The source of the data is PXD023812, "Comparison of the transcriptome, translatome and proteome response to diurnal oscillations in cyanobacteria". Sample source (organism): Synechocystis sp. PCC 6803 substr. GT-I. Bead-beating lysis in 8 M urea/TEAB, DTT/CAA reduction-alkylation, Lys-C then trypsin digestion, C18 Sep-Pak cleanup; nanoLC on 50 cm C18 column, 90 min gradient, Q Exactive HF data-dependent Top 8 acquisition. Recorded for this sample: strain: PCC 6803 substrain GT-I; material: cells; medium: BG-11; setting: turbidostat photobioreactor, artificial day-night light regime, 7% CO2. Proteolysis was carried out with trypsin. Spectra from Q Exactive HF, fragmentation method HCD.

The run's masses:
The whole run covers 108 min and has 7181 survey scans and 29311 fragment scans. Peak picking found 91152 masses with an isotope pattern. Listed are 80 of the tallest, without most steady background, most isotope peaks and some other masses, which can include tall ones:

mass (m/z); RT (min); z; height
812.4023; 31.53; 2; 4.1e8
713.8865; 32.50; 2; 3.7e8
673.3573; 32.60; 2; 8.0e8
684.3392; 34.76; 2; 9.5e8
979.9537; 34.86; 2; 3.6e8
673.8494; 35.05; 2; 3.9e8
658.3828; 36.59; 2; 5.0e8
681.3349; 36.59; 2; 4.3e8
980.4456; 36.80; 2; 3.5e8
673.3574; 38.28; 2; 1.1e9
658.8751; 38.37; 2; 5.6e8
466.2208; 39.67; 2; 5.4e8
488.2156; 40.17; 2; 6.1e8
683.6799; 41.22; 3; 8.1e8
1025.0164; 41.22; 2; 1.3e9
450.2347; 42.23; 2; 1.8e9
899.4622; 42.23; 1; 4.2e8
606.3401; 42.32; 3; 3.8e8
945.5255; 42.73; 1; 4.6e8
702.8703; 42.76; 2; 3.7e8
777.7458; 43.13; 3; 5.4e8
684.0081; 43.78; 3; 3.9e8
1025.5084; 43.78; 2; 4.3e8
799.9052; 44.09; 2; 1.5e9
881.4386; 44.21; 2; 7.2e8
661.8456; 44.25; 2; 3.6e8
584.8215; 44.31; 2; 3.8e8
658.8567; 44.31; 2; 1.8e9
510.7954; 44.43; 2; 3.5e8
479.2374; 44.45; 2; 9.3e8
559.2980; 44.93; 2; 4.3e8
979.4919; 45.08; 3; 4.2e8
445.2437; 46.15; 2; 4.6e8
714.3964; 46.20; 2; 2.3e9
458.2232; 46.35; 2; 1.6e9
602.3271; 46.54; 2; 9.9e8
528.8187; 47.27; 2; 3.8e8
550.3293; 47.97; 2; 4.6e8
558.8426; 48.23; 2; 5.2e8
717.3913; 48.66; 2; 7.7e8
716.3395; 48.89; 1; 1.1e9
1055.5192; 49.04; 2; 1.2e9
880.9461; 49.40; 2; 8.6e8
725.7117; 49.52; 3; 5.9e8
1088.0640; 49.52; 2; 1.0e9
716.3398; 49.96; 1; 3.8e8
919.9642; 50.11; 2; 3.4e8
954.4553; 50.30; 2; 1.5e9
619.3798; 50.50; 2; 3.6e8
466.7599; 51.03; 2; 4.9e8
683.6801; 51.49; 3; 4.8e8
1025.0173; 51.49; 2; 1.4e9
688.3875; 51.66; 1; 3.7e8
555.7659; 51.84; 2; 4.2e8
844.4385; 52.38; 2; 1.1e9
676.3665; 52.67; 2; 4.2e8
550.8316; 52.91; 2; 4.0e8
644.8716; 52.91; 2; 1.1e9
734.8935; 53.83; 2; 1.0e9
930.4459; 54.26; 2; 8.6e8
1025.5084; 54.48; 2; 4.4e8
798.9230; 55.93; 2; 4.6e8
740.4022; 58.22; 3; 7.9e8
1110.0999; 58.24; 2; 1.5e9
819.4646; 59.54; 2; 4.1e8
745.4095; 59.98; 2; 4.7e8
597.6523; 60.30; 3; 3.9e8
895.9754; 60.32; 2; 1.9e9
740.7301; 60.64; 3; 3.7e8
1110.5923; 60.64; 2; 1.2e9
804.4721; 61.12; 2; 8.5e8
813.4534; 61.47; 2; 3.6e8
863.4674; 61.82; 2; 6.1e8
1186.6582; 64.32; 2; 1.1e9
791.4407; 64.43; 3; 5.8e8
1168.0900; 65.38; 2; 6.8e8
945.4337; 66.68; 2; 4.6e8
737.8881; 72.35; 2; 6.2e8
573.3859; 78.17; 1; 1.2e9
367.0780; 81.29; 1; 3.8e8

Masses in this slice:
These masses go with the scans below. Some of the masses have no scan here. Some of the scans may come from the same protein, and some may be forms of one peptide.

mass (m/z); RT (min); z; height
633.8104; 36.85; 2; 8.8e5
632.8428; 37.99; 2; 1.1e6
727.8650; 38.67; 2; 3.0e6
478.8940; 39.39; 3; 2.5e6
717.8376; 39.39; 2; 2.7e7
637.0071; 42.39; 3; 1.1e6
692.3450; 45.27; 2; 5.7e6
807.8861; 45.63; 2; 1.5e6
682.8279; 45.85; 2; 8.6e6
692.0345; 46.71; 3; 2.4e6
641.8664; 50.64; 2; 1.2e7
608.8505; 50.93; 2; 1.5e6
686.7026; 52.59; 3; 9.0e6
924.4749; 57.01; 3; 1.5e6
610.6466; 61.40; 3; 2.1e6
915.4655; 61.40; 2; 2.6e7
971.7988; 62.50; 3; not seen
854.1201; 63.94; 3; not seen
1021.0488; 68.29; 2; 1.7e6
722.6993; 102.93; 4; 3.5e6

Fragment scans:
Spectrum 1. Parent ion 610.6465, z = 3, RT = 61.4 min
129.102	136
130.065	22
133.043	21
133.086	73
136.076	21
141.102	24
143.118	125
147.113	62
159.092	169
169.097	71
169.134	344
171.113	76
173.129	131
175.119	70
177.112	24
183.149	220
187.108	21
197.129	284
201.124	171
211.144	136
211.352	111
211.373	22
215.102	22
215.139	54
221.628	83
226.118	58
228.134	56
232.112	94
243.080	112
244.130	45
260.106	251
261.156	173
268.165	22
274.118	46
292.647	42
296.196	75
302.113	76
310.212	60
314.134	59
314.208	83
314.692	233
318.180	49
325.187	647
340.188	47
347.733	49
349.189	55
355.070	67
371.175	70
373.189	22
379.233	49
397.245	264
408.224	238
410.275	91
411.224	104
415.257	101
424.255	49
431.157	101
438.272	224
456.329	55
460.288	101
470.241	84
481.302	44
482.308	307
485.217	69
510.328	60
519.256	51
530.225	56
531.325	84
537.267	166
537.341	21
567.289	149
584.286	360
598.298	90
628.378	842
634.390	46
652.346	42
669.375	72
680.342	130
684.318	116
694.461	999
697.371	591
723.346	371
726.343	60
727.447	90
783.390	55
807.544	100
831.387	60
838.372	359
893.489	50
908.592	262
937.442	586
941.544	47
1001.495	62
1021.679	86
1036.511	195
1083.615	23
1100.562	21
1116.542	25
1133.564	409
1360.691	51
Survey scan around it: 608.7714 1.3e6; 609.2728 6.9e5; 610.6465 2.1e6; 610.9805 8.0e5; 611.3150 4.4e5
Fragment matches: 147.11 = y1 +K, 261.16 = y2 +N, 408.22 = y3 +F, 537.27 = y4 +E, 723.35 = y5 +W, 838.37 = y6 +D, 937.44 = y7 +V, 1036.51 = y8 +V, 1133.56 = y9 +P, 567.29 = y9(2+), 1360.69 = y11 +NL, 260.11 = b2 +VC(cam), 470.24 = b4 +PI, 584.29 = b5 +N, 697.37 = b6 +L, 893.49 = b8 +PV, 129.10 = y1-18, 244.13 = y2-17, 519.26 = y4-18, 1116.54 = y9-17, 680.34 = b6-17, 232.11 = a2, 669.38 = a6, 296.20 = int. PVV, 310.21 = int. LPV, 325.19 = int. PIN, 371.18 = int. C(cam)PI, 411.22 = int. PVVD, 424.26 = int. NLPV, 431.16 = int. DWE, 438.27 = int. PINL, 485.22 = int. C(cam)PIN, 530.23 = int. VDWE, 634.39 = int. PINLPV, 726.34 = int. PVVDWE, 133.04 = imm(C(cam)), 159.09 = imm(W)
Possible sequences:
* VC(cam)PINLPVVDWEFNK: near certain, 99%
From: NAD(P)H-quinone oxidoreductase subunit I (ndhI, P26525)

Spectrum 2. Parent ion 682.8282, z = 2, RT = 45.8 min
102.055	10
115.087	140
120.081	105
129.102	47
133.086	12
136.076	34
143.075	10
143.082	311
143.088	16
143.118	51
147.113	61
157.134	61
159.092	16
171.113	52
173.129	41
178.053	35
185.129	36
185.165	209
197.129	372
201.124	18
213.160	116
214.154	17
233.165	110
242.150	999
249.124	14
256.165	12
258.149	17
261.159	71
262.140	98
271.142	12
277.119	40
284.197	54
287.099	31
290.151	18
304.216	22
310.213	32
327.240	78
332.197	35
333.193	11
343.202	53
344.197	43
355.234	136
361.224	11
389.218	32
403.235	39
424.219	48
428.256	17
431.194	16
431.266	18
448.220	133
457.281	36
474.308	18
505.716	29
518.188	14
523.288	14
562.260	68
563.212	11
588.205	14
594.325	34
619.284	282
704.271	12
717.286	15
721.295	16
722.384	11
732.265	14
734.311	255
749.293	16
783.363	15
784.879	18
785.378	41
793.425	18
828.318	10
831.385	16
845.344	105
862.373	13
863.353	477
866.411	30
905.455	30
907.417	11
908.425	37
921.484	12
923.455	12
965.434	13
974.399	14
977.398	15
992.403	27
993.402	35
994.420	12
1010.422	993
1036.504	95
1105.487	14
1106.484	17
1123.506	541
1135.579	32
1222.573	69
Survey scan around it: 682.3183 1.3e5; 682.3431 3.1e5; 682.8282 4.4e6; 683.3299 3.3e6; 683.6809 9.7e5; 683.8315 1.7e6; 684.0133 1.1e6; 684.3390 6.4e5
Fragment matches: 147.11 = y1 +K, 262.14 = y2 +D, 448.22 = y3 +W, 562.26 = y4 +N, 619.28 = y5 +G, 734.31 = y6 +N(deam), 863.35 = y7 +E, 1010.42 = y8 +F, 505.72 = y8(2+), 1123.51 = y9 +L, 1222.57 = y10 +V, 143.08 = b2 +AA, 242.15 = b3 +V, 355.23 = b4 +L, 129.10 = y1-18, 431.19 = y3-17, 717.29 = y6-17, 845.34 = y7-18, 992.40 = y8-18, 993.40 = y8-17, 1105.49 = y9-18, 1106.48 = y9-17, 785.38 = b8-18, 115.09 = a2, 214.15 = a3, 327.24 = a4, 143.12 = int. AV-28, 171.11 = int. AV, 185.17 = int. VL-28, 213.16 = int. VL, 233.17 = int. LF-28, 249.12 = int. FE-28, 261.16 = int. LF, 277.12 = int. FE, 284.20 = int. AVL, 287.10 = int. N(deam)GN, 431.27 = int. AVLF, 102.06 = imm(E), 120.08 = imm(F), 159.09 = imm(W)
Possible sequences:
* AAVLFEN(deam)GNWDK: near certain, 99%
From: Ssl0352 protein (ssl0352, P74795)

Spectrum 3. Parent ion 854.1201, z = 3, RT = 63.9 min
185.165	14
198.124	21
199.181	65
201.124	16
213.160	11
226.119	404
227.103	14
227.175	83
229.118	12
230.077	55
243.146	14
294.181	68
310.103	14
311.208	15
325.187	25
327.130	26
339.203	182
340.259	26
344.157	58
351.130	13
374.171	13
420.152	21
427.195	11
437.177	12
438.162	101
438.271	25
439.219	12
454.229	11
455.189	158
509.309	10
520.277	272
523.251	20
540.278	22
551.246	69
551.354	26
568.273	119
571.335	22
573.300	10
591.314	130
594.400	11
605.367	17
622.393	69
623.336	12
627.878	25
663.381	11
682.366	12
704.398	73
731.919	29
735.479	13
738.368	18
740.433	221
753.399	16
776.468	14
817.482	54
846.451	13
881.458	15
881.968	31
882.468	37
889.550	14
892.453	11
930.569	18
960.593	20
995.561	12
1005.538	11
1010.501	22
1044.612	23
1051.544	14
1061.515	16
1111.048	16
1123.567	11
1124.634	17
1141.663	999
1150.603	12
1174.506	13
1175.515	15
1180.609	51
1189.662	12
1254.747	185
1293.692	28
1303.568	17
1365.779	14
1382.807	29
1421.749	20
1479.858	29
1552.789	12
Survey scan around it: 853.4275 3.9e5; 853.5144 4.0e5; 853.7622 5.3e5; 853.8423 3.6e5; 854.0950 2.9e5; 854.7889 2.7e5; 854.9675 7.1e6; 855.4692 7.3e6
Fragment matches: 682.37 = y6, 753.40 = y7 +A, 881.46 = y8 +Q, 1010.50 = y9 +E, 1180.61 = y11 +GL, 1293.69 = y12 +L, 1421.75 = y13 +Q, 1552.79 = y14 +M, 881.97 = y16(2+) +PL, 1061.52 = y19(2+) +EDD, 1111.05 = y20(2+) +V, 227.18 = b2 +IL, 340.26 = b3 +I, 199.18 = a2, 882.47 = y16(2+) iso1
Possible sequences:
* ILIVEDDPLMQLGLEQALGAHER: very likely, 90%
From: NarL subfamily (sll1708, P73686)
Likely interfering peptide: DNPQLPNLLLAPEFK (2+), giving 230.08 = b2, 294.18 = y2, 327.13 = b3, 455.19 = b4, 520.28 = y4, 568.27 = b5, 591.31 = y5, 704.40 = y6, 817.48 = y7, 892.45 = b8, 930.57 = y8, 1005.54 = b9, 1044.61 = y9, 1141.66 = y10, 1189.66 = b11, 1254.75 = y11, 1382.81 = y12, 1479.86 = y13

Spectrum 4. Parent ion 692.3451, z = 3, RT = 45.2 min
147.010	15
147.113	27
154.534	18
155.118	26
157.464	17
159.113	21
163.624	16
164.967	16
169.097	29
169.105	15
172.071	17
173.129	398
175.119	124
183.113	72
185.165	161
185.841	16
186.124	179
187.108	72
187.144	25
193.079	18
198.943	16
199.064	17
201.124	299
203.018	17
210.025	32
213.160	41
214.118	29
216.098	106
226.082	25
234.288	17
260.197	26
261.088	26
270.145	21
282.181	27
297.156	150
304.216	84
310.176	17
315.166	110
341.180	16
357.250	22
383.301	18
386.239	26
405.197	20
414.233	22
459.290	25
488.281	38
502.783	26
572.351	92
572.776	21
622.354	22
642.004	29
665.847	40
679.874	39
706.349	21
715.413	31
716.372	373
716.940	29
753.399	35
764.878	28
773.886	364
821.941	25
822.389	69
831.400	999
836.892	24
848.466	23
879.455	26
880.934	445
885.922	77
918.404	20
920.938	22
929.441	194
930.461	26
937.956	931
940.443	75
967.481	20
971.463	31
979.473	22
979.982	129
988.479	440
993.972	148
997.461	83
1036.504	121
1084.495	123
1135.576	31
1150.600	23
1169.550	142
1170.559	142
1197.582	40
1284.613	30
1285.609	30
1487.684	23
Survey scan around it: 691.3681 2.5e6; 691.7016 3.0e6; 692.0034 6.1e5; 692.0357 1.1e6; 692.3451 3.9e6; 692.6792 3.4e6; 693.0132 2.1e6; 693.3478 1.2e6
Fragment matches: 175.12 = y1 +R, 572.35 = y5, 848.47 = y7 +FE, 502.78 = y8(2+) +R, 665.85 = y10(2+) +YY, 716.37 = y11(2+) +T, 773.89 = y12(2+) +D, 831.40 = y13(2+) +D, 880.93 = y14(2+) +V, 937.96 = y15(2+) +N, 988.48 = y16(2+) +T, 201.12 = b2 +VT, 315.17 = b3 +N, 414.23 = b4 +V, 1150.60 = y9-17, 764.88 = y12-18(2+), 822.39 = y13-18(2+), 929.44 = y15-17(2+), 979.47 = y16-18(2+), 183.11 = b2-18, 297.16 = b3-18, 173.13 = a2, 386.24 = a4, 185.17 = int. LV-28, 186.12 = int. NV-28, 213.16 = int. LV, 214.12 = int. NV, 216.10 = int. TN
Possible sequences:
* VTNVDDTYYRFEGLVQR: near certain, 99%
From: Ssl0352 protein (ssl0352, P74795)
Likely interfering peptide: VSLSDEMYAQLK (2+), giving 147.11 = y1, 187.11 = b2, 260.20 = y2, 459.29 = y4, 622.35 = y5, 753.40 = y6, 997.46 = y8, 1084.50 = y9, 1197.58 = y10, 1284.61 = y11

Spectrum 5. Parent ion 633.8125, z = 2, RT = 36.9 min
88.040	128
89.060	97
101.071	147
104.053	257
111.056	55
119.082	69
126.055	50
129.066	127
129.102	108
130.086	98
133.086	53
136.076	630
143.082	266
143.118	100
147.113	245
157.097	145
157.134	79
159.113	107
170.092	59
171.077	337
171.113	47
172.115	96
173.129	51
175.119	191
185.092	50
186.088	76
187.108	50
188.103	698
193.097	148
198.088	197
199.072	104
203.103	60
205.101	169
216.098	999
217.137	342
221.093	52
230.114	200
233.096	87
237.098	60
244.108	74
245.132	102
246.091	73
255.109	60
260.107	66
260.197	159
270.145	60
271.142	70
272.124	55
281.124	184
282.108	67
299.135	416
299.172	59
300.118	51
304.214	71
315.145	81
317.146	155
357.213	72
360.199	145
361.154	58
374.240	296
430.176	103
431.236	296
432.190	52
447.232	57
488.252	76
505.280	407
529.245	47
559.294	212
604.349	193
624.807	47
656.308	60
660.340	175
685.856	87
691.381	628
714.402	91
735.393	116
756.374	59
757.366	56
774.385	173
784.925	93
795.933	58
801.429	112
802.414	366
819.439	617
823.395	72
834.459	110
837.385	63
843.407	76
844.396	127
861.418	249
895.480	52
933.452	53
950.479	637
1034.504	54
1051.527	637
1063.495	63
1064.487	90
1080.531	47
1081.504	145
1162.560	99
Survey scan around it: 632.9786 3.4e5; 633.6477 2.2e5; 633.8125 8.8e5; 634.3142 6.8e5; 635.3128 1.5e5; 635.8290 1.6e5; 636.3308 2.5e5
Fragment matches: 147.11 = y1 +K, 260.20 = y2 +L, 374.24 = y3 +N, 505.28 = y4 +M, 604.35 = y5 +V, 691.38 = y6 +S, 819.44 = y7 +Q, 950.48 = y8 +M, 1051.53 = y9 +T, 216.10 = b2 +NT, 317.15 = b3 +T, 129.10 = y1-18, 130.09 = y1-17, 357.21 = y3-17, 488.25 = y4-17, 801.43 = y7-18, 802.41 = y7-17, 933.45 = y8-17, 1034.50 = y9-17, 198.09 = b2-18, 199.07 = b2-17, 299.14 = b3-18, 300.12 = b3-17, 430.18 = b4-18, 188.10 = a2, 624.81 = p-18(2+), 159.11 = int. SV-28, 185.09 = int. TT-18, 187.11 = int. SV, 203.10 = int. TT, 205.10 = int. TM-28, 233.10 = int. TM, 246.09 = int. MN, 260.11 = int. MQ, 361.15 = int. TMQ, 432.19 = int. SVMN, 101.07 = imm(Q), 104.05 = imm(M)
Possible sequences:
* NTTMQSVMNLK: near certain, 99%
From: Uncharacterized protein sll1178 (sll1178, P74178)
Likely interfering peptide: MLGQSSLVGYSNTQAANR (3+), giving 175.12 = y1, 245.13 = b2, 360.20 = y3, 431.24 = y4, 559.29 = y5, 660.34 = y6, 774.39 = y7, 861.42 = y8, 1081.50 = y10

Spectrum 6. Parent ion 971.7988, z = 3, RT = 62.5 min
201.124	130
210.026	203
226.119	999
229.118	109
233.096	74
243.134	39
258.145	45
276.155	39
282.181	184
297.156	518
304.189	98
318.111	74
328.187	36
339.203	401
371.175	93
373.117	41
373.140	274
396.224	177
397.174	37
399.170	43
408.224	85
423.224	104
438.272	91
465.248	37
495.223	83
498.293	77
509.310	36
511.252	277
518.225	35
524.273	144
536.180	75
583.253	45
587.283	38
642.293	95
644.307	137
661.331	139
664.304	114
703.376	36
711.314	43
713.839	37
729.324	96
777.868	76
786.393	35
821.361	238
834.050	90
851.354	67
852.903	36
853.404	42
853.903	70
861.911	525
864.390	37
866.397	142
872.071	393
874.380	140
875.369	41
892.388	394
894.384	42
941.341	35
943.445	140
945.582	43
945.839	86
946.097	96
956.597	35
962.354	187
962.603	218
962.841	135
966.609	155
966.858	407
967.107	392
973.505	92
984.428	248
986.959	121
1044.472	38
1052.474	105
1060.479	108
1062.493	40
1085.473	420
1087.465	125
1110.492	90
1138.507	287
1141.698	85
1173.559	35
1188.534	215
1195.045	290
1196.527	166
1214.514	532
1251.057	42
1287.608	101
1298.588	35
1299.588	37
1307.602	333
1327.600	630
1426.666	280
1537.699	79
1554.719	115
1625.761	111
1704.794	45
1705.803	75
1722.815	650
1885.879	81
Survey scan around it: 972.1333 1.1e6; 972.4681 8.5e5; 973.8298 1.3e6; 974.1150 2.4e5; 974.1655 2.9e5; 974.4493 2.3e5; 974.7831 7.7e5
Fragment matches: 276.16 = y2 +EK, 423.22 = y3 +F, 524.27 = y4 +T, 661.33 = y5 +H, 821.36 = y6 +C(cam), 984.43 = y7 +Y, 1085.47 = y8 +T, 1214.51 = y9 +E, 1327.60 = y10 +L, 664.30 = y10(2+), 1426.67 = y11 +V, 713.84 = y11(2+), 1554.72 = y12 +Q, 777.87 = y12(2+), 1625.76 = y13 +A, 1722.82 = y14 +P, 861.91 = y14(2+), 1885.88 = y15 +Y, 943.45 = y15(2+), 986.96 = y16(2+) +S, 1052.47 = y17(2+) +M, 1138.51 = y19(2+) +GD, 1195.05 = y20(2+) +I, 1307.60 = y22(2+) +PQ, 872.07 = y22(3+), 258.15 = y2-18, 644.31 = y5-17, 1537.70 = y12-17, 1704.79 = y14-18, 1705.80 = y14-17, 852.90 = y14-18(2+), 853.40 = y14-17(2+), 1298.59 = y22-18(2+), 282.18 = b3-18, 1173.56 = b11-18, 201.12 = int. SI, 226.12 = int. PQ, 243.13 = int. LE, 297.16 = int. PAQ, 339.20 = int. IPQ, 396.22 = int. PQIG, 509.31 = int. PAQVL, 511.25 = int. PQIGD, 642.29 = int. PQIGDM, 853.90 = y14-17(2+) iso1
Possible sequences:
* VSIPQIGDMSYPAQVLETYC(cam)HTFEK: near certain, 99%
From: Mannose-1-phosphate guanyltransferase (sll1496, P74589)

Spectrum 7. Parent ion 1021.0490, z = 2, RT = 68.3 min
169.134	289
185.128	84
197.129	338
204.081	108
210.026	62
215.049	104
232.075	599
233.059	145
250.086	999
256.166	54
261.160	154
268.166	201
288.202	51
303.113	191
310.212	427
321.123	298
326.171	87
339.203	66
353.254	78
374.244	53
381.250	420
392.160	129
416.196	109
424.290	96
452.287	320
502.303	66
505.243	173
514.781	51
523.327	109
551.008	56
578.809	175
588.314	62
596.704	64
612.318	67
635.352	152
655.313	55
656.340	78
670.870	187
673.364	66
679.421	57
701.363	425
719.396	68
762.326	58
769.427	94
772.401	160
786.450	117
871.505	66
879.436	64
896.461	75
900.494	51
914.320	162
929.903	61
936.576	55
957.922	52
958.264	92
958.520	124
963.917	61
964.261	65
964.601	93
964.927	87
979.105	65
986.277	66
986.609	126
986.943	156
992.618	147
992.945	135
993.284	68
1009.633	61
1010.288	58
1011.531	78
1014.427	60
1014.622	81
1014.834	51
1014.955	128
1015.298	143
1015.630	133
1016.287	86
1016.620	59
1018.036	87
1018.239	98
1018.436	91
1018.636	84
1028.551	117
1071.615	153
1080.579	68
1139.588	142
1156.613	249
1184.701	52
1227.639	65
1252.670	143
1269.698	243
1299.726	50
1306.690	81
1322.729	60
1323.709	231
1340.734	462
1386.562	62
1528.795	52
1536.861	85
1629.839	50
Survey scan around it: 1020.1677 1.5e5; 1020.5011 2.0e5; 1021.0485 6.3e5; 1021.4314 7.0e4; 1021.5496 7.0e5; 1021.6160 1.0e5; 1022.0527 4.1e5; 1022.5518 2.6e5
Fragment matches: 250.09 = y2 +C(cam)A, 321.12 = y3 +A, 392.16 = y4 +A, 505.24 = y5 +L, 701.36 = y7 +PV, 772.40 = y8 +A, 261.16 = b2 +LF, 374.24 = b3 +L, 502.30 = b5 +GA, 673.36 = b7 +GN, 786.45 = b8 +L, 900.49 = b9 +N, 1028.55 = b10 +Q, 1156.61 = b11 +Q, 1269.70 = b12 +I, 1340.73 = b13 +A, 1536.86 = b15 +PV, 232.08 = y2-18, 303.11 = y3-18, 656.34 = b7-17, 769.43 = b8-17, 1011.53 = b10-17, 1139.59 = b11-17, 1252.67 = b12-17, 1322.73 = b13-18, 1323.71 = b13-17, 256.17 = int. LAA, 268.17 = int. APV, 310.21 = int. PVL, 381.25 = int. IAPV, 416.20 = int. LAAC(cam), 452.29 = int. PVLAA, 612.32 = int. PVLAAC(cam)
Possible sequences:
* LFLGAGNLNQQIAPVLAAC(cam)A: near certain, 99%
From: UDP-N-acetylmuramate--L-alanine ligase (murC, P74528)

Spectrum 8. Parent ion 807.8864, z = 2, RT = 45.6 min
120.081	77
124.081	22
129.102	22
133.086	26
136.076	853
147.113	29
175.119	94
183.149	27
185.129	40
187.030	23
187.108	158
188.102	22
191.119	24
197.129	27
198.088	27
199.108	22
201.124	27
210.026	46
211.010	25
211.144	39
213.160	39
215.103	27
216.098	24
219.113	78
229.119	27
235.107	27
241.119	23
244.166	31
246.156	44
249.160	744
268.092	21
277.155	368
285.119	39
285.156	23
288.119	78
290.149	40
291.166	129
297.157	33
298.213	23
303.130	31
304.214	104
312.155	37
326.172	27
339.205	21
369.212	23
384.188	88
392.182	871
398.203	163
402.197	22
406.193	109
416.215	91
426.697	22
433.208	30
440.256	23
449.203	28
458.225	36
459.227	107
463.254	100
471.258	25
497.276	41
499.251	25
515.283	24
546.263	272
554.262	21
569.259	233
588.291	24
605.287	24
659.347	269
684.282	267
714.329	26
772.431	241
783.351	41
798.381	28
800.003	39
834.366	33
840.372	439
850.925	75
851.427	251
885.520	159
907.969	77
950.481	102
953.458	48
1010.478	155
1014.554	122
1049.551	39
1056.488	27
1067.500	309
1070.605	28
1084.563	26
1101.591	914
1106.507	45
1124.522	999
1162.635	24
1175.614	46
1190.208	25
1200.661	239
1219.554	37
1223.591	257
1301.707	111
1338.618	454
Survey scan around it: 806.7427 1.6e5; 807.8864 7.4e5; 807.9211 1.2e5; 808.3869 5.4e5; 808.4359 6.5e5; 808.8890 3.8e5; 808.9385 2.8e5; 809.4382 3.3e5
Fragment matches: 147.11 = y1 +K, 291.17 = y3 +GS, 406.19 = y4 +D, 569.26 = y5 +Y, 684.28 = y6 +D, 783.35 = y7 +V, 840.37 = y8 +G, 953.46 = y9 +L, 1010.48 = y10 +G, 1067.50 = y11 +G, 1124.52 = y12 +G, 1223.59 = y13 +V, 1338.62 = y14 +D, 277.16 = b2 +YL, 392.18 = b3 +D, 605.29 = b6 +VGG, 129.10 = y1-18, 1106.51 = y12-18, 249.16 = a2, 187.11 = int. DV-28, 201.12 = int. LD-28, 215.10 = int. DV, 229.12 = int. LD, 285.16 = int. GGGL, 136.08 = imm(Y)
Possible sequences:
* YLDVGGGLGVDYDGSK: near certain, 99%
From: Biosynthetic arginine decarboxylase 1 (speA1, P74576)

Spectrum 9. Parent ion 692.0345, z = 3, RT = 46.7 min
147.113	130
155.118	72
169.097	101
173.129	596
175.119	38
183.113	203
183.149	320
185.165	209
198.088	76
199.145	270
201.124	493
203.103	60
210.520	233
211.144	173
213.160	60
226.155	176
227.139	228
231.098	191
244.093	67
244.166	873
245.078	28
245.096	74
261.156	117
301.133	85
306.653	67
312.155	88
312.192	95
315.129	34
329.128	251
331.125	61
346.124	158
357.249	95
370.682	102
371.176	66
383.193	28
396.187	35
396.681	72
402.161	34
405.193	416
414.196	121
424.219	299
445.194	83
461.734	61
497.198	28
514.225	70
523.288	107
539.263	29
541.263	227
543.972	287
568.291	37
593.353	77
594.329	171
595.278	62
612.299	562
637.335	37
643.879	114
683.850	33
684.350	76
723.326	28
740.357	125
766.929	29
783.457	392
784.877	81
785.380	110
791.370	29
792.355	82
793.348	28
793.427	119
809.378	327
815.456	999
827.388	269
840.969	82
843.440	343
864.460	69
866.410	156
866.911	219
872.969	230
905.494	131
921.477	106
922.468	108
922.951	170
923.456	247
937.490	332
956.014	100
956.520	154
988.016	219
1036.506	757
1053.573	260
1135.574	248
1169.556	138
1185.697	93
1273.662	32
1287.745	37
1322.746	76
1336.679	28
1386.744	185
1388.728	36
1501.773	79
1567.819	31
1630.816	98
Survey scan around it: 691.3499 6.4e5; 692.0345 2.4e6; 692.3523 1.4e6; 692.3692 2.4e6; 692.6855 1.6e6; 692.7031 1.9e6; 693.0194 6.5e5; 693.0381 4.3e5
Fragment matches: 147.11 = y1 +K, 244.17 = y2 +P, 357.25 = y3 +L, 1185.70 = y10, 593.35 = y10(2+), 643.88 = y11(2+) +T, 766.93 = y13(2+) +M(ox)V, 815.46 = y14(2+) +P, 872.97 = y15(2+) +D, 937.49 = y16(2+) +E, 988.02 = y17(2+) +T, 201.12 = b2 +VT, 445.19 = b4 +ED, 226.16 = y2-18, 227.14 = y2-17, 783.46 = y14-64(2+), 840.97 = y15-64(2+), 864.46 = y15-17(2+), 905.49 = y16-64(2+), 956.01 = y17-64(2+), 183.11 = b2-18, 312.16 = b3-18, 173.13 = a2, 312.19 = int. TPL, 346.12 = int. TED, 956.52 = y17-64(2+) iso1
Possible sequences:
* VTEDPM(ox)VTPLRELGYLPK: near certain, 99%
From: NAD(P)H-quinone oxidoreductase subunit I (ndhI, P26525)

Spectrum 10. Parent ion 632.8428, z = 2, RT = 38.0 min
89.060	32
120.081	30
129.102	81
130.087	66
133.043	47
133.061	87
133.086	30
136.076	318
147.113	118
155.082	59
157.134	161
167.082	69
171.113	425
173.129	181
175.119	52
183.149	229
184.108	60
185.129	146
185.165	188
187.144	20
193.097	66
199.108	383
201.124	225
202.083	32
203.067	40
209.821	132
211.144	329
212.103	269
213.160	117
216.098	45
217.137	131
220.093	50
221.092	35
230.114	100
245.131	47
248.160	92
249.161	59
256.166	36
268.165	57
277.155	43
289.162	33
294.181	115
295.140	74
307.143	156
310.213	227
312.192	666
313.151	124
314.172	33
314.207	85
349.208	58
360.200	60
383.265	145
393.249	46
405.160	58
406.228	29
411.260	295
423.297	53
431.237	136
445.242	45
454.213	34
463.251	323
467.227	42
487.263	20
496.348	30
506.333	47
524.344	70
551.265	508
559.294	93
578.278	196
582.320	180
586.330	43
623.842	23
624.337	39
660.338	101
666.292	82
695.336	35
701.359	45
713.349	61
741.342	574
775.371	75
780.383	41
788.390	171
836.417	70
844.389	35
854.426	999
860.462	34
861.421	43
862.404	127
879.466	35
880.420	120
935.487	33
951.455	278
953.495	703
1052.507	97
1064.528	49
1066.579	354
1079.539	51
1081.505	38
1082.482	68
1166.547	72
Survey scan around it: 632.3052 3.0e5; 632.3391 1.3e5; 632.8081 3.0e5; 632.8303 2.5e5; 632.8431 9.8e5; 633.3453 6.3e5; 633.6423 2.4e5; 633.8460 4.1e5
Fragment matches: 147.11 = y1 +K, 248.16 = y2 +T, 349.21 = y3 +T, 406.23 = y4 +G, 463.25 = y5 +G, 578.28 = y6 +D, 741.34 = y7 +Y, 854.43 = y8 +L, 953.50 = y9 +V, 1066.58 = y10 +L, 582.32 = y11(2+) +P, 199.11 = b2 +TP, 312.19 = b3 +L, 411.26 = b4 +V, 524.34 = b5 +L, 129.10 = y1-18, 130.09 = y1-17, 445.24 = y5-18, 836.42 = y8-18, 935.49 = y9-18, 294.18 = b3-18, 393.25 = b4-18, 506.33 = b5-18, 171.11 = a2, 383.27 = a4, 496.35 = a5, 623.84 = p-18(2+), 183.15 = int. PL-28, 185.17 = int. LV-28, 211.14 = int. PL, 213.16 = int. LV, 216.10 = int. GGT, 249.16 = int. LY-28, 277.16 = int. LY, 310.21 = int. PLV, 423.30 = int. PLVL, 136.08 = imm(Y)
Possible sequences:
* TPLVLYDGGTTK: near certain, 99%
From: Sll1358 protein (sll1358, P73510)

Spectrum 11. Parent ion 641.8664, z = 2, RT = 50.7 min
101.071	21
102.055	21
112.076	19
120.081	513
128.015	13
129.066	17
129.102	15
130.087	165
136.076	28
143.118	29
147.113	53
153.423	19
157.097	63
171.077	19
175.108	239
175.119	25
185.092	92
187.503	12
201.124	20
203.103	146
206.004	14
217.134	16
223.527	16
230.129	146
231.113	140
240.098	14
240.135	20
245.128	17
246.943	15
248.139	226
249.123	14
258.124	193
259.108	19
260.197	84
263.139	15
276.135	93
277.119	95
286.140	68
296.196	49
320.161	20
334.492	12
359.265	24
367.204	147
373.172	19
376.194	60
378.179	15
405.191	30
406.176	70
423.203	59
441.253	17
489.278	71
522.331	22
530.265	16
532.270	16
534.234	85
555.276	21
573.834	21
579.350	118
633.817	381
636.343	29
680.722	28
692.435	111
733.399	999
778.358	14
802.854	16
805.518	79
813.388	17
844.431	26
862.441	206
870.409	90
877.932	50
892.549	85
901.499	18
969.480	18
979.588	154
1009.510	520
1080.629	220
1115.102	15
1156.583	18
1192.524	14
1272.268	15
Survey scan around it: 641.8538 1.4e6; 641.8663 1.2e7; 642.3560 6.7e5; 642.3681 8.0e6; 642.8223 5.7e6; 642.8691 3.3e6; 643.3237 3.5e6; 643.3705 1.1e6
Fragment matches: 147.11 = y1 +K, 260.20 = y2 +L, 359.27 = y3 +V, 522.33 = y4 +Y, 579.35 = y5 +G, 692.44 = y6 +I, 805.52 = y7 +L, 892.55 = y8 +S, 979.59 = y9 +S, 1080.63 = y10 +T, 203.10 = b2 +TT, 129.10 = y1-18, 130.09 = y1-17, 185.09 = b2-18, 286.14 = b3-18, 373.17 = b4-18, 175.11 = a2, 320.16 = int. GYV, 136.08 = imm(Y)
Possible sequences:
* TTTSSLIGYVLK: near certain, 99%
From: UDP-N-acetylmuramate--L-alanine ligase (murC, P74528)
Likely interfering peptide: QFFEPFINSR (2+), giving 175.12 = y1, 276.14 = b2, 376.19 = y3, 423.20 = b3, 489.28 = y4, 636.34 = y5, 733.40 = y6, 862.44 = y7, 1009.51 = y8, 1156.58 = y9

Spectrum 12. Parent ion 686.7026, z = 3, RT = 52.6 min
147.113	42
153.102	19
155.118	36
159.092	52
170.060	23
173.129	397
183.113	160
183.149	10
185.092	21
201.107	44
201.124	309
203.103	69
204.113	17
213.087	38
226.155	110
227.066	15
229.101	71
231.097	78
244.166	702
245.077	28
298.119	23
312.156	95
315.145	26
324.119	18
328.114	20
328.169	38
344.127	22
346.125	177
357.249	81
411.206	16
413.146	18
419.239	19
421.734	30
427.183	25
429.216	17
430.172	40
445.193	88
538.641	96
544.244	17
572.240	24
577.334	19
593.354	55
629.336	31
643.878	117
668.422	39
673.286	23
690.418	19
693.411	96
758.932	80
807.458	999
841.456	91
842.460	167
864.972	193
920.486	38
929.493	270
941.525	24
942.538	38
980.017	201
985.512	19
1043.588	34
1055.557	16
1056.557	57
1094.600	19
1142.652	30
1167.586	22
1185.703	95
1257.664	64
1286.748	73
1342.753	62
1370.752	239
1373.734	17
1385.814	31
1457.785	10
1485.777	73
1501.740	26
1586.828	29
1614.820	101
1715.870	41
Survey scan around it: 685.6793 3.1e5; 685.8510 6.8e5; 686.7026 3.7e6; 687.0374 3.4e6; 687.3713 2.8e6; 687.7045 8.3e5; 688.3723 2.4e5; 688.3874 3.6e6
Compared with scan 9, the neutral mass is about 16.00 Da lighter. Recurring here: scan 9's b2, b4, y1, y2, y3, y10, y10(2+) and y11(2+). Moved by the same mass, divided by the ion's charge: that scan's y13(2+) to 758.93, y14(2+) to 807.46, y15(2+) to 864.97, y16(2+) to 929.49, y17(2+) to 980.02.
Fragment matches: 147.11 = y1 +K, 244.17 = y2 +P, 357.25 = y3 +L, 577.33 = y5 +GY, 690.42 = y6 +L, 1185.70 = y10, 593.35 = y10(2+), 1286.75 = y11 +T, 643.88 = y11(2+), 1385.81 = y12 +V, 693.41 = y12(2+), 758.93 = y13(2+) +M, 807.46 = y14(2+) +P, 864.97 = y15(2+) +D, 929.49 = y16(2+) +E, 980.02 = y17(2+) +T, 201.12 = b2 +VT, 445.19 = b4 +ED, 673.29 = b6 +PM, 226.16 = y2-18, 920.49 = y16-18(2+), 183.11 = b2-18, 312.16 = b3-18, 427.18 = b4-18, 173.13 = a2, 185.09 = int. DP-28, 201.11 = int. PM-28, 203.10 = int. TE-28, 213.09 = int. DP, 227.07 = int. ED-18, 229.10 = int. PM, 231.10 = int. TE, 245.08 = int. ED, 328.11 = int. TED-18, 328.17 = int. PMV, 344.13 = int. DPM, 346.13 = int. TED, 429.22 = int. PMVT
Possible sequences:
* VTEDPMVTPLRELGYLPK: near certain, 99%
From: NAD(P)H-quinone oxidoreductase subunit I (ndhI, P26525)

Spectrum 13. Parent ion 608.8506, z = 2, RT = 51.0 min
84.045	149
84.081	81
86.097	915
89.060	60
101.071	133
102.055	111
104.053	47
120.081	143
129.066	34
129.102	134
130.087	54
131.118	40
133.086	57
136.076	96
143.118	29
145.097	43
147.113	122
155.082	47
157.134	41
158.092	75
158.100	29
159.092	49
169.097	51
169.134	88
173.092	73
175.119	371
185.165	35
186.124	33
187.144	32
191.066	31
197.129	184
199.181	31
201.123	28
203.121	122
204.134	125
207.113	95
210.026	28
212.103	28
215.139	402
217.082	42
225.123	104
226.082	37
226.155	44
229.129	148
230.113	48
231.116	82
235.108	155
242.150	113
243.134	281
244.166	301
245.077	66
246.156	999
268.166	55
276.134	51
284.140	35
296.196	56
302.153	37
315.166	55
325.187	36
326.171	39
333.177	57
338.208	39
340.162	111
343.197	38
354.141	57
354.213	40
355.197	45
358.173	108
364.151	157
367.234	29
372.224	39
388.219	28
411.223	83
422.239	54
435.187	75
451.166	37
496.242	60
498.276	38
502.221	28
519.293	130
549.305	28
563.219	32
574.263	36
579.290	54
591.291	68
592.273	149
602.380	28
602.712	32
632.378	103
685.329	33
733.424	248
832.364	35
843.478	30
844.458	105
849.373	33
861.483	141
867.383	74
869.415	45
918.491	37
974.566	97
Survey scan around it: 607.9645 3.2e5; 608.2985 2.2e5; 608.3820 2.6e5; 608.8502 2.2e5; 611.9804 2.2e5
Fragment matches: 147.11 = y1 +K, 244.17 = y2 +P, 372.22 = y3 +Q, 519.29 = y4 +F, 632.38 = y5 +I, 733.42 = y6 +T, 861.48 = y7 +Q, 974.57 = y8 +L, 243.13 = b2 +EL, 129.10 = y1-18, 130.09 = y1-17, 226.16 = y2-18, 354.21 = y3-18, 355.20 = y3-17, 843.48 = y7-18, 844.46 = y7-17, 422.24 = y7-18(2+), 225.12 = b2-18, 338.21 = b3-18, 102.06 = a1, 215.14 = a2, 325.19 = int. LQT-18, 343.20 = int. LQT, 84.05 = imm(E-18), 84.08 = imm(K-17), 86.10 = imm(L/I), 101.07 = imm(Q), 120.08 = imm(F)
Possible sequences:
* ELLQTIFQPK: near certain, 99%
From: Diadenylate cyclase (dacA, Q55483)

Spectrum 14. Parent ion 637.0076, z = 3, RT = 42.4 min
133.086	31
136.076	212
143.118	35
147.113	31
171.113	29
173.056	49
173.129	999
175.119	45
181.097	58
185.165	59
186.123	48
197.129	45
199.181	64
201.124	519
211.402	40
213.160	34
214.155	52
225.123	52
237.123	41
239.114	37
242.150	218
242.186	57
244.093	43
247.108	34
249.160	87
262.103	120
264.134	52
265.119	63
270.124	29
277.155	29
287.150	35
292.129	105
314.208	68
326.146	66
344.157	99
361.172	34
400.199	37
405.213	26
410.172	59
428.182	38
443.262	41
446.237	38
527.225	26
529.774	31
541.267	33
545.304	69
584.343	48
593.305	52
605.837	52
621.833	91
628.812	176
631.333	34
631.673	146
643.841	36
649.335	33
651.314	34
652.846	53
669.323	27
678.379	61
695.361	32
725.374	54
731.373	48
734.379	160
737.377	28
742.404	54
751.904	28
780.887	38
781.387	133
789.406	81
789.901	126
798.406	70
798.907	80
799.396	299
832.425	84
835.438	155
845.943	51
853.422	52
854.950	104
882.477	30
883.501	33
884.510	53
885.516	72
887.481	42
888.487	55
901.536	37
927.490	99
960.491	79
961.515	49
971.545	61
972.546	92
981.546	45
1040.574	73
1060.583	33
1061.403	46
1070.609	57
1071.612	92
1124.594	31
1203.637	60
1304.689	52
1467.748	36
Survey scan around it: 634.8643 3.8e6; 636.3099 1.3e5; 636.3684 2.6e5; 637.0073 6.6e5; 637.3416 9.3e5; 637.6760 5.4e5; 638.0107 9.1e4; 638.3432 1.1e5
Fragment matches: 344.16 = y3 +HTS, 799.40 = y8, 400.20 = y8(2+), 927.49 = y9 +K, 1040.57 = y10 +L, 1203.64 = y11 +Y, 1304.69 = y12 +T, 652.85 = y12(2+), 1467.75 = y13 +Y, 734.38 = y13(2+), 798.41 = y14(2+) +Q, 854.95 = y15(2+) +L, 201.12 = b2 +SL, 314.21 = b3 +L, 326.15 = y3-18, 781.39 = y8-18, 643.84 = y12-18(2+), 725.37 = y13-18(2+), 789.41 = y14-18(2+), 789.90 = y14-17(2+), 845.94 = y15-18(2+), 173.13 = a2, 631.33 = p-17(3+), 143.12 = int. GI-28, 171.11 = int. GI, 214.16 = int. LQ-28, 237.12 = int. YT-28, 239.11 = int. HT, 242.15 = int. LQ, 242.19 = int. LK, 247.11 = int. YT-18, 249.16 = int. YL-28, 264.13 = int. QY-28, 265.12 = int. YT, 277.16 = int. YL, 292.13 = int. QY, 405.21 = int. LQY, 410.17 = int. YTY-18, 428.18 = int. YTY, 541.27 = int. YTYL, 593.31 = int. PTSGIH, 136.08 = imm(Y), 798.91 = y14(2+) iso1
Possible sequences:
* SLLQYTYLKPTSGIHTS: near certain, 99%
From: Biosynthetic arginine decarboxylase 1 (speA1, P74576)

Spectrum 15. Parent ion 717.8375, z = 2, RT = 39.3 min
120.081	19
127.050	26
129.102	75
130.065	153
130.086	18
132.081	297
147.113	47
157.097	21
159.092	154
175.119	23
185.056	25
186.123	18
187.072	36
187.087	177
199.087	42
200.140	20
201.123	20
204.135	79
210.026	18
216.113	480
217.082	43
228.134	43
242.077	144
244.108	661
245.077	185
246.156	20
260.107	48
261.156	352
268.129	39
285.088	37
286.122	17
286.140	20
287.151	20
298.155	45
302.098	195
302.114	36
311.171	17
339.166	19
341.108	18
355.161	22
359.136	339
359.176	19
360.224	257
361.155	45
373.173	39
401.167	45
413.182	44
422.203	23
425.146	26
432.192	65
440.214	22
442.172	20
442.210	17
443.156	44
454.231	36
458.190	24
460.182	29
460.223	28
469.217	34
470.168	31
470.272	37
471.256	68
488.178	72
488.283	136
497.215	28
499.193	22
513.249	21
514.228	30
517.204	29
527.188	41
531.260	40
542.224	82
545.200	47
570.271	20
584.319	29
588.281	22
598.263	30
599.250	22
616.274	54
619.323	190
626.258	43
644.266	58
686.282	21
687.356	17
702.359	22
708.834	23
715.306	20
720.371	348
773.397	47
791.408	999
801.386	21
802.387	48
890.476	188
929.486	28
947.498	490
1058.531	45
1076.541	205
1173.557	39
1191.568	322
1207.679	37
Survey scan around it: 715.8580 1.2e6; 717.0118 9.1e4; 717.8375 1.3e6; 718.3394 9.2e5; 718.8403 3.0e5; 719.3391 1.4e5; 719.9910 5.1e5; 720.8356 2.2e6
Fragment matches: 147.11 = y1 +K, 204.14 = y2 +G, 261.16 = y3 +G, 360.22 = y4 +V, 488.28 = y5 +Q, 619.32 = y6 +M, 720.37 = y7 +T, 791.41 = y8 +A, 890.48 = y9 +V, 947.50 = y10 +G, 1076.54 = y11 +E, 1191.57 = y12 +D, 244.11 = b2 +GW, 359.14 = b3 +D, 488.18 = b4 +E, 545.20 = b5 +G, 644.27 = b6 +V, 715.31 = b7 +A, 129.10 = y1-18, 130.09 = y1-17, 186.12 = y2-18, 471.26 = y5-17, 702.36 = y7-18, 773.40 = y8-18, 929.49 = y10-18, 1058.53 = y11-18, 1173.56 = y12-18, 470.17 = b4-18, 527.19 = b5-18, 626.26 = b6-18, 216.11 = a2, 460.18 = a4, 517.20 = a5, 616.27 = a6, 708.83 = p-18(2+), 157.10 = int. GV, 187.07 = int. EG, 200.14 = int. QV-28, 217.08 = int. DE-28, 228.13 = int. QV, 245.08 = int. DE, 260.11 = int. MQ, 268.13 = int. EGV-18, 286.14 = int. EGV, 302.10 = int. DEG, 302.11 = int. WD, 359.18 = int. MQV, 361.16 = int. TMQ, 401.17 = int. DEGV, 432.19 = int. ATMQ, 460.22 = int. TMQV, 159.09 = imm(W)
Possible sequences:
* GWDEGVATMQVGGK: near certain, 99%
From: Peptidyl-prolyl cis-trans isomerase (ytfC, P73037)

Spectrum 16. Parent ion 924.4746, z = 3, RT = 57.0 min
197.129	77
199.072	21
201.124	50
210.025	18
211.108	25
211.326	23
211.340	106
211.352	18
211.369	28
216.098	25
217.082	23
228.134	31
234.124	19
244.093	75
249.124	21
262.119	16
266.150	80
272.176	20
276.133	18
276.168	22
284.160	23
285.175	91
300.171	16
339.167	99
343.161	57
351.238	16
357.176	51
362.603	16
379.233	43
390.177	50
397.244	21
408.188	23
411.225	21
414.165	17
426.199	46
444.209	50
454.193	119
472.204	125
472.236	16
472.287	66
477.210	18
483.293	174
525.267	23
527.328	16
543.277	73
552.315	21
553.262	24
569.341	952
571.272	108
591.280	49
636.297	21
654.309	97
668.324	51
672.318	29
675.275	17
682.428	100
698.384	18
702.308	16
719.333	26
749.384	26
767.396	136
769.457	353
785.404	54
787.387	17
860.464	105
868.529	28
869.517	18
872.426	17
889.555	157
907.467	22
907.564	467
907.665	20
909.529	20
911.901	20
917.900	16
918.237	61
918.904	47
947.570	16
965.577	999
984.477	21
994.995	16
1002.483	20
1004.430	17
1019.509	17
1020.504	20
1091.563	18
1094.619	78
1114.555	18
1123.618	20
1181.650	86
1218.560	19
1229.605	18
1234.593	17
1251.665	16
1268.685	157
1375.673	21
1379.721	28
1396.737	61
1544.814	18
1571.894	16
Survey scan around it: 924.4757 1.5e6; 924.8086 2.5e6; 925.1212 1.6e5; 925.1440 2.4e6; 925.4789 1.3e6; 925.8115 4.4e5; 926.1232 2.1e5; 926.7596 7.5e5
Fragment matches: 276.17 = y2 +TR, 472.29 = y4 +PV, 569.34 = y5 +P, 285.18 = y5(2+), 682.43 = y6 +L, 769.46 = y7 +S, 868.53 = y8 +V, 965.58 = y9 +P, 483.29 = y9(2+), 1094.62 = y10 +E, 1181.65 = y11 +S, 1268.69 = y12 +S, 1396.74 = y13 +Q, 357.18 = b3 +EVQ, 472.20 = b4 +D, 571.27 = b5 +V, 672.32 = b6 +T, 785.40 = b7 +I, 1114.56 = b10 +SEI, 1375.67 = b12 +NF, 228.13 = y4-17(2+), 552.32 = y5-17, 947.57 = y9-18, 1251.67 = y12-17, 1379.72 = y13-17, 211.11 = b2-18, 339.17 = b3-18, 454.19 = b4-18, 553.26 = b5-18, 654.31 = b6-18, 767.40 = b7-18, 201.12 = a2, 444.21 = a4, 543.28 = a5, 197.13 = int. PV, 199.07 = int. SE-18, 216.10 = int. QS, 217.08 = int. SE, 234.12 = int. NF-28, 244.09 = int. QD, 262.12 = int. NF, 266.15 = int. PVS-18, 276.13 = int. FQ, 284.16 = int. PVS, 343.16 = int. VQD, 390.18 = int. NFQ, 397.24 = int. PVSL, 477.21 = int. NFQS
Possible sequences:
* EVQDVTISEINFQSSEPVSLPPVTR: near certain, 99%
From: Sll1338 protein (sll1338, P74534)

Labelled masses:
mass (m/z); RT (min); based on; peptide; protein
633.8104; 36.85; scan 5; NTTMQSVMNLK; sll1178
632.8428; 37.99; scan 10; TPLVLYDGGTTK; Sll1358 protein (P73510)
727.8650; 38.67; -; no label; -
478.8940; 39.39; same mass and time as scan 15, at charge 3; GWDEGVATMQVGGK; ytfC
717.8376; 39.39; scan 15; GWDEGVATMQVGGK; ytfC
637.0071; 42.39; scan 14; SLLQYTYLKPTSGIHTS; speA1
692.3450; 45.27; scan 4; VTNVDDTYYRFEGLVQR; Ssl0352 protein (P74795)
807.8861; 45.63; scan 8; YLDVGGGLGVDYDGSK; speA1
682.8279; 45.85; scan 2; AAVLFEN(deam)GNWDK; Ssl0352 protein (P74795)
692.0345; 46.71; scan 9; VTEDPM(ox)VTPLRELGYLPK; ndhI
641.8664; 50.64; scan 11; TTTSSLIGYVLK; murC
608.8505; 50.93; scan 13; ELLQTIFQPK; dacA
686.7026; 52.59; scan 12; VTEDPMVTPLRELGYLPK; ndhI
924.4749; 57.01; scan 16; EVQDVTISEINFQSSEPVSLPPVTR; Sll1338 protein (P74534)
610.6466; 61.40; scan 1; VC(cam)PINLPVVDWEFNK; ndhI
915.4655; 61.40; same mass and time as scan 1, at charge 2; VC(cam)PINLPVVDWEFNK; ndhI
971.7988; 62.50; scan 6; VSIPQIGDMSYPAQVLETYC(cam)HTFEK; Mannose-1-phosphate guanyltransferase (P74589)
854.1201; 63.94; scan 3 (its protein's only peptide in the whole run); ILIVEDDPLMQLGLEQALGAHER; NarL subfamily (P73686) (rests on one peptide)
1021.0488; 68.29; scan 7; LFLGAGNLNQQIAPVLAAC(cam)A; murC
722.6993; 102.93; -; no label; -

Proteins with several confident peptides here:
- Scans 1, 9 and 12: 2 peptides of NAD(P)H-quinone oxidoreductase subunit I (ndhI, P26525). These scans cover residues 74-88 and 150-167 of its 193 residues.
- Scans 2 and 4: 2 peptides of Ssl0352 protein (ssl0352, P74795). These scans cover residues 10-26 and 32-43 of its 58 residues.
- Scans 7 and 11: 2 peptides of UDP-N-acetylmuramate--L-alanine ligase (murC, P74528). These scans cover residues 169-180 and 486-505 of its 505 residues.
- Scans 8 and 14: 2 peptides of Biosynthetic arginine decarboxylase 1 (speA1, P74576). These scans cover residues 331-346 and 679-695 of its 695 residues.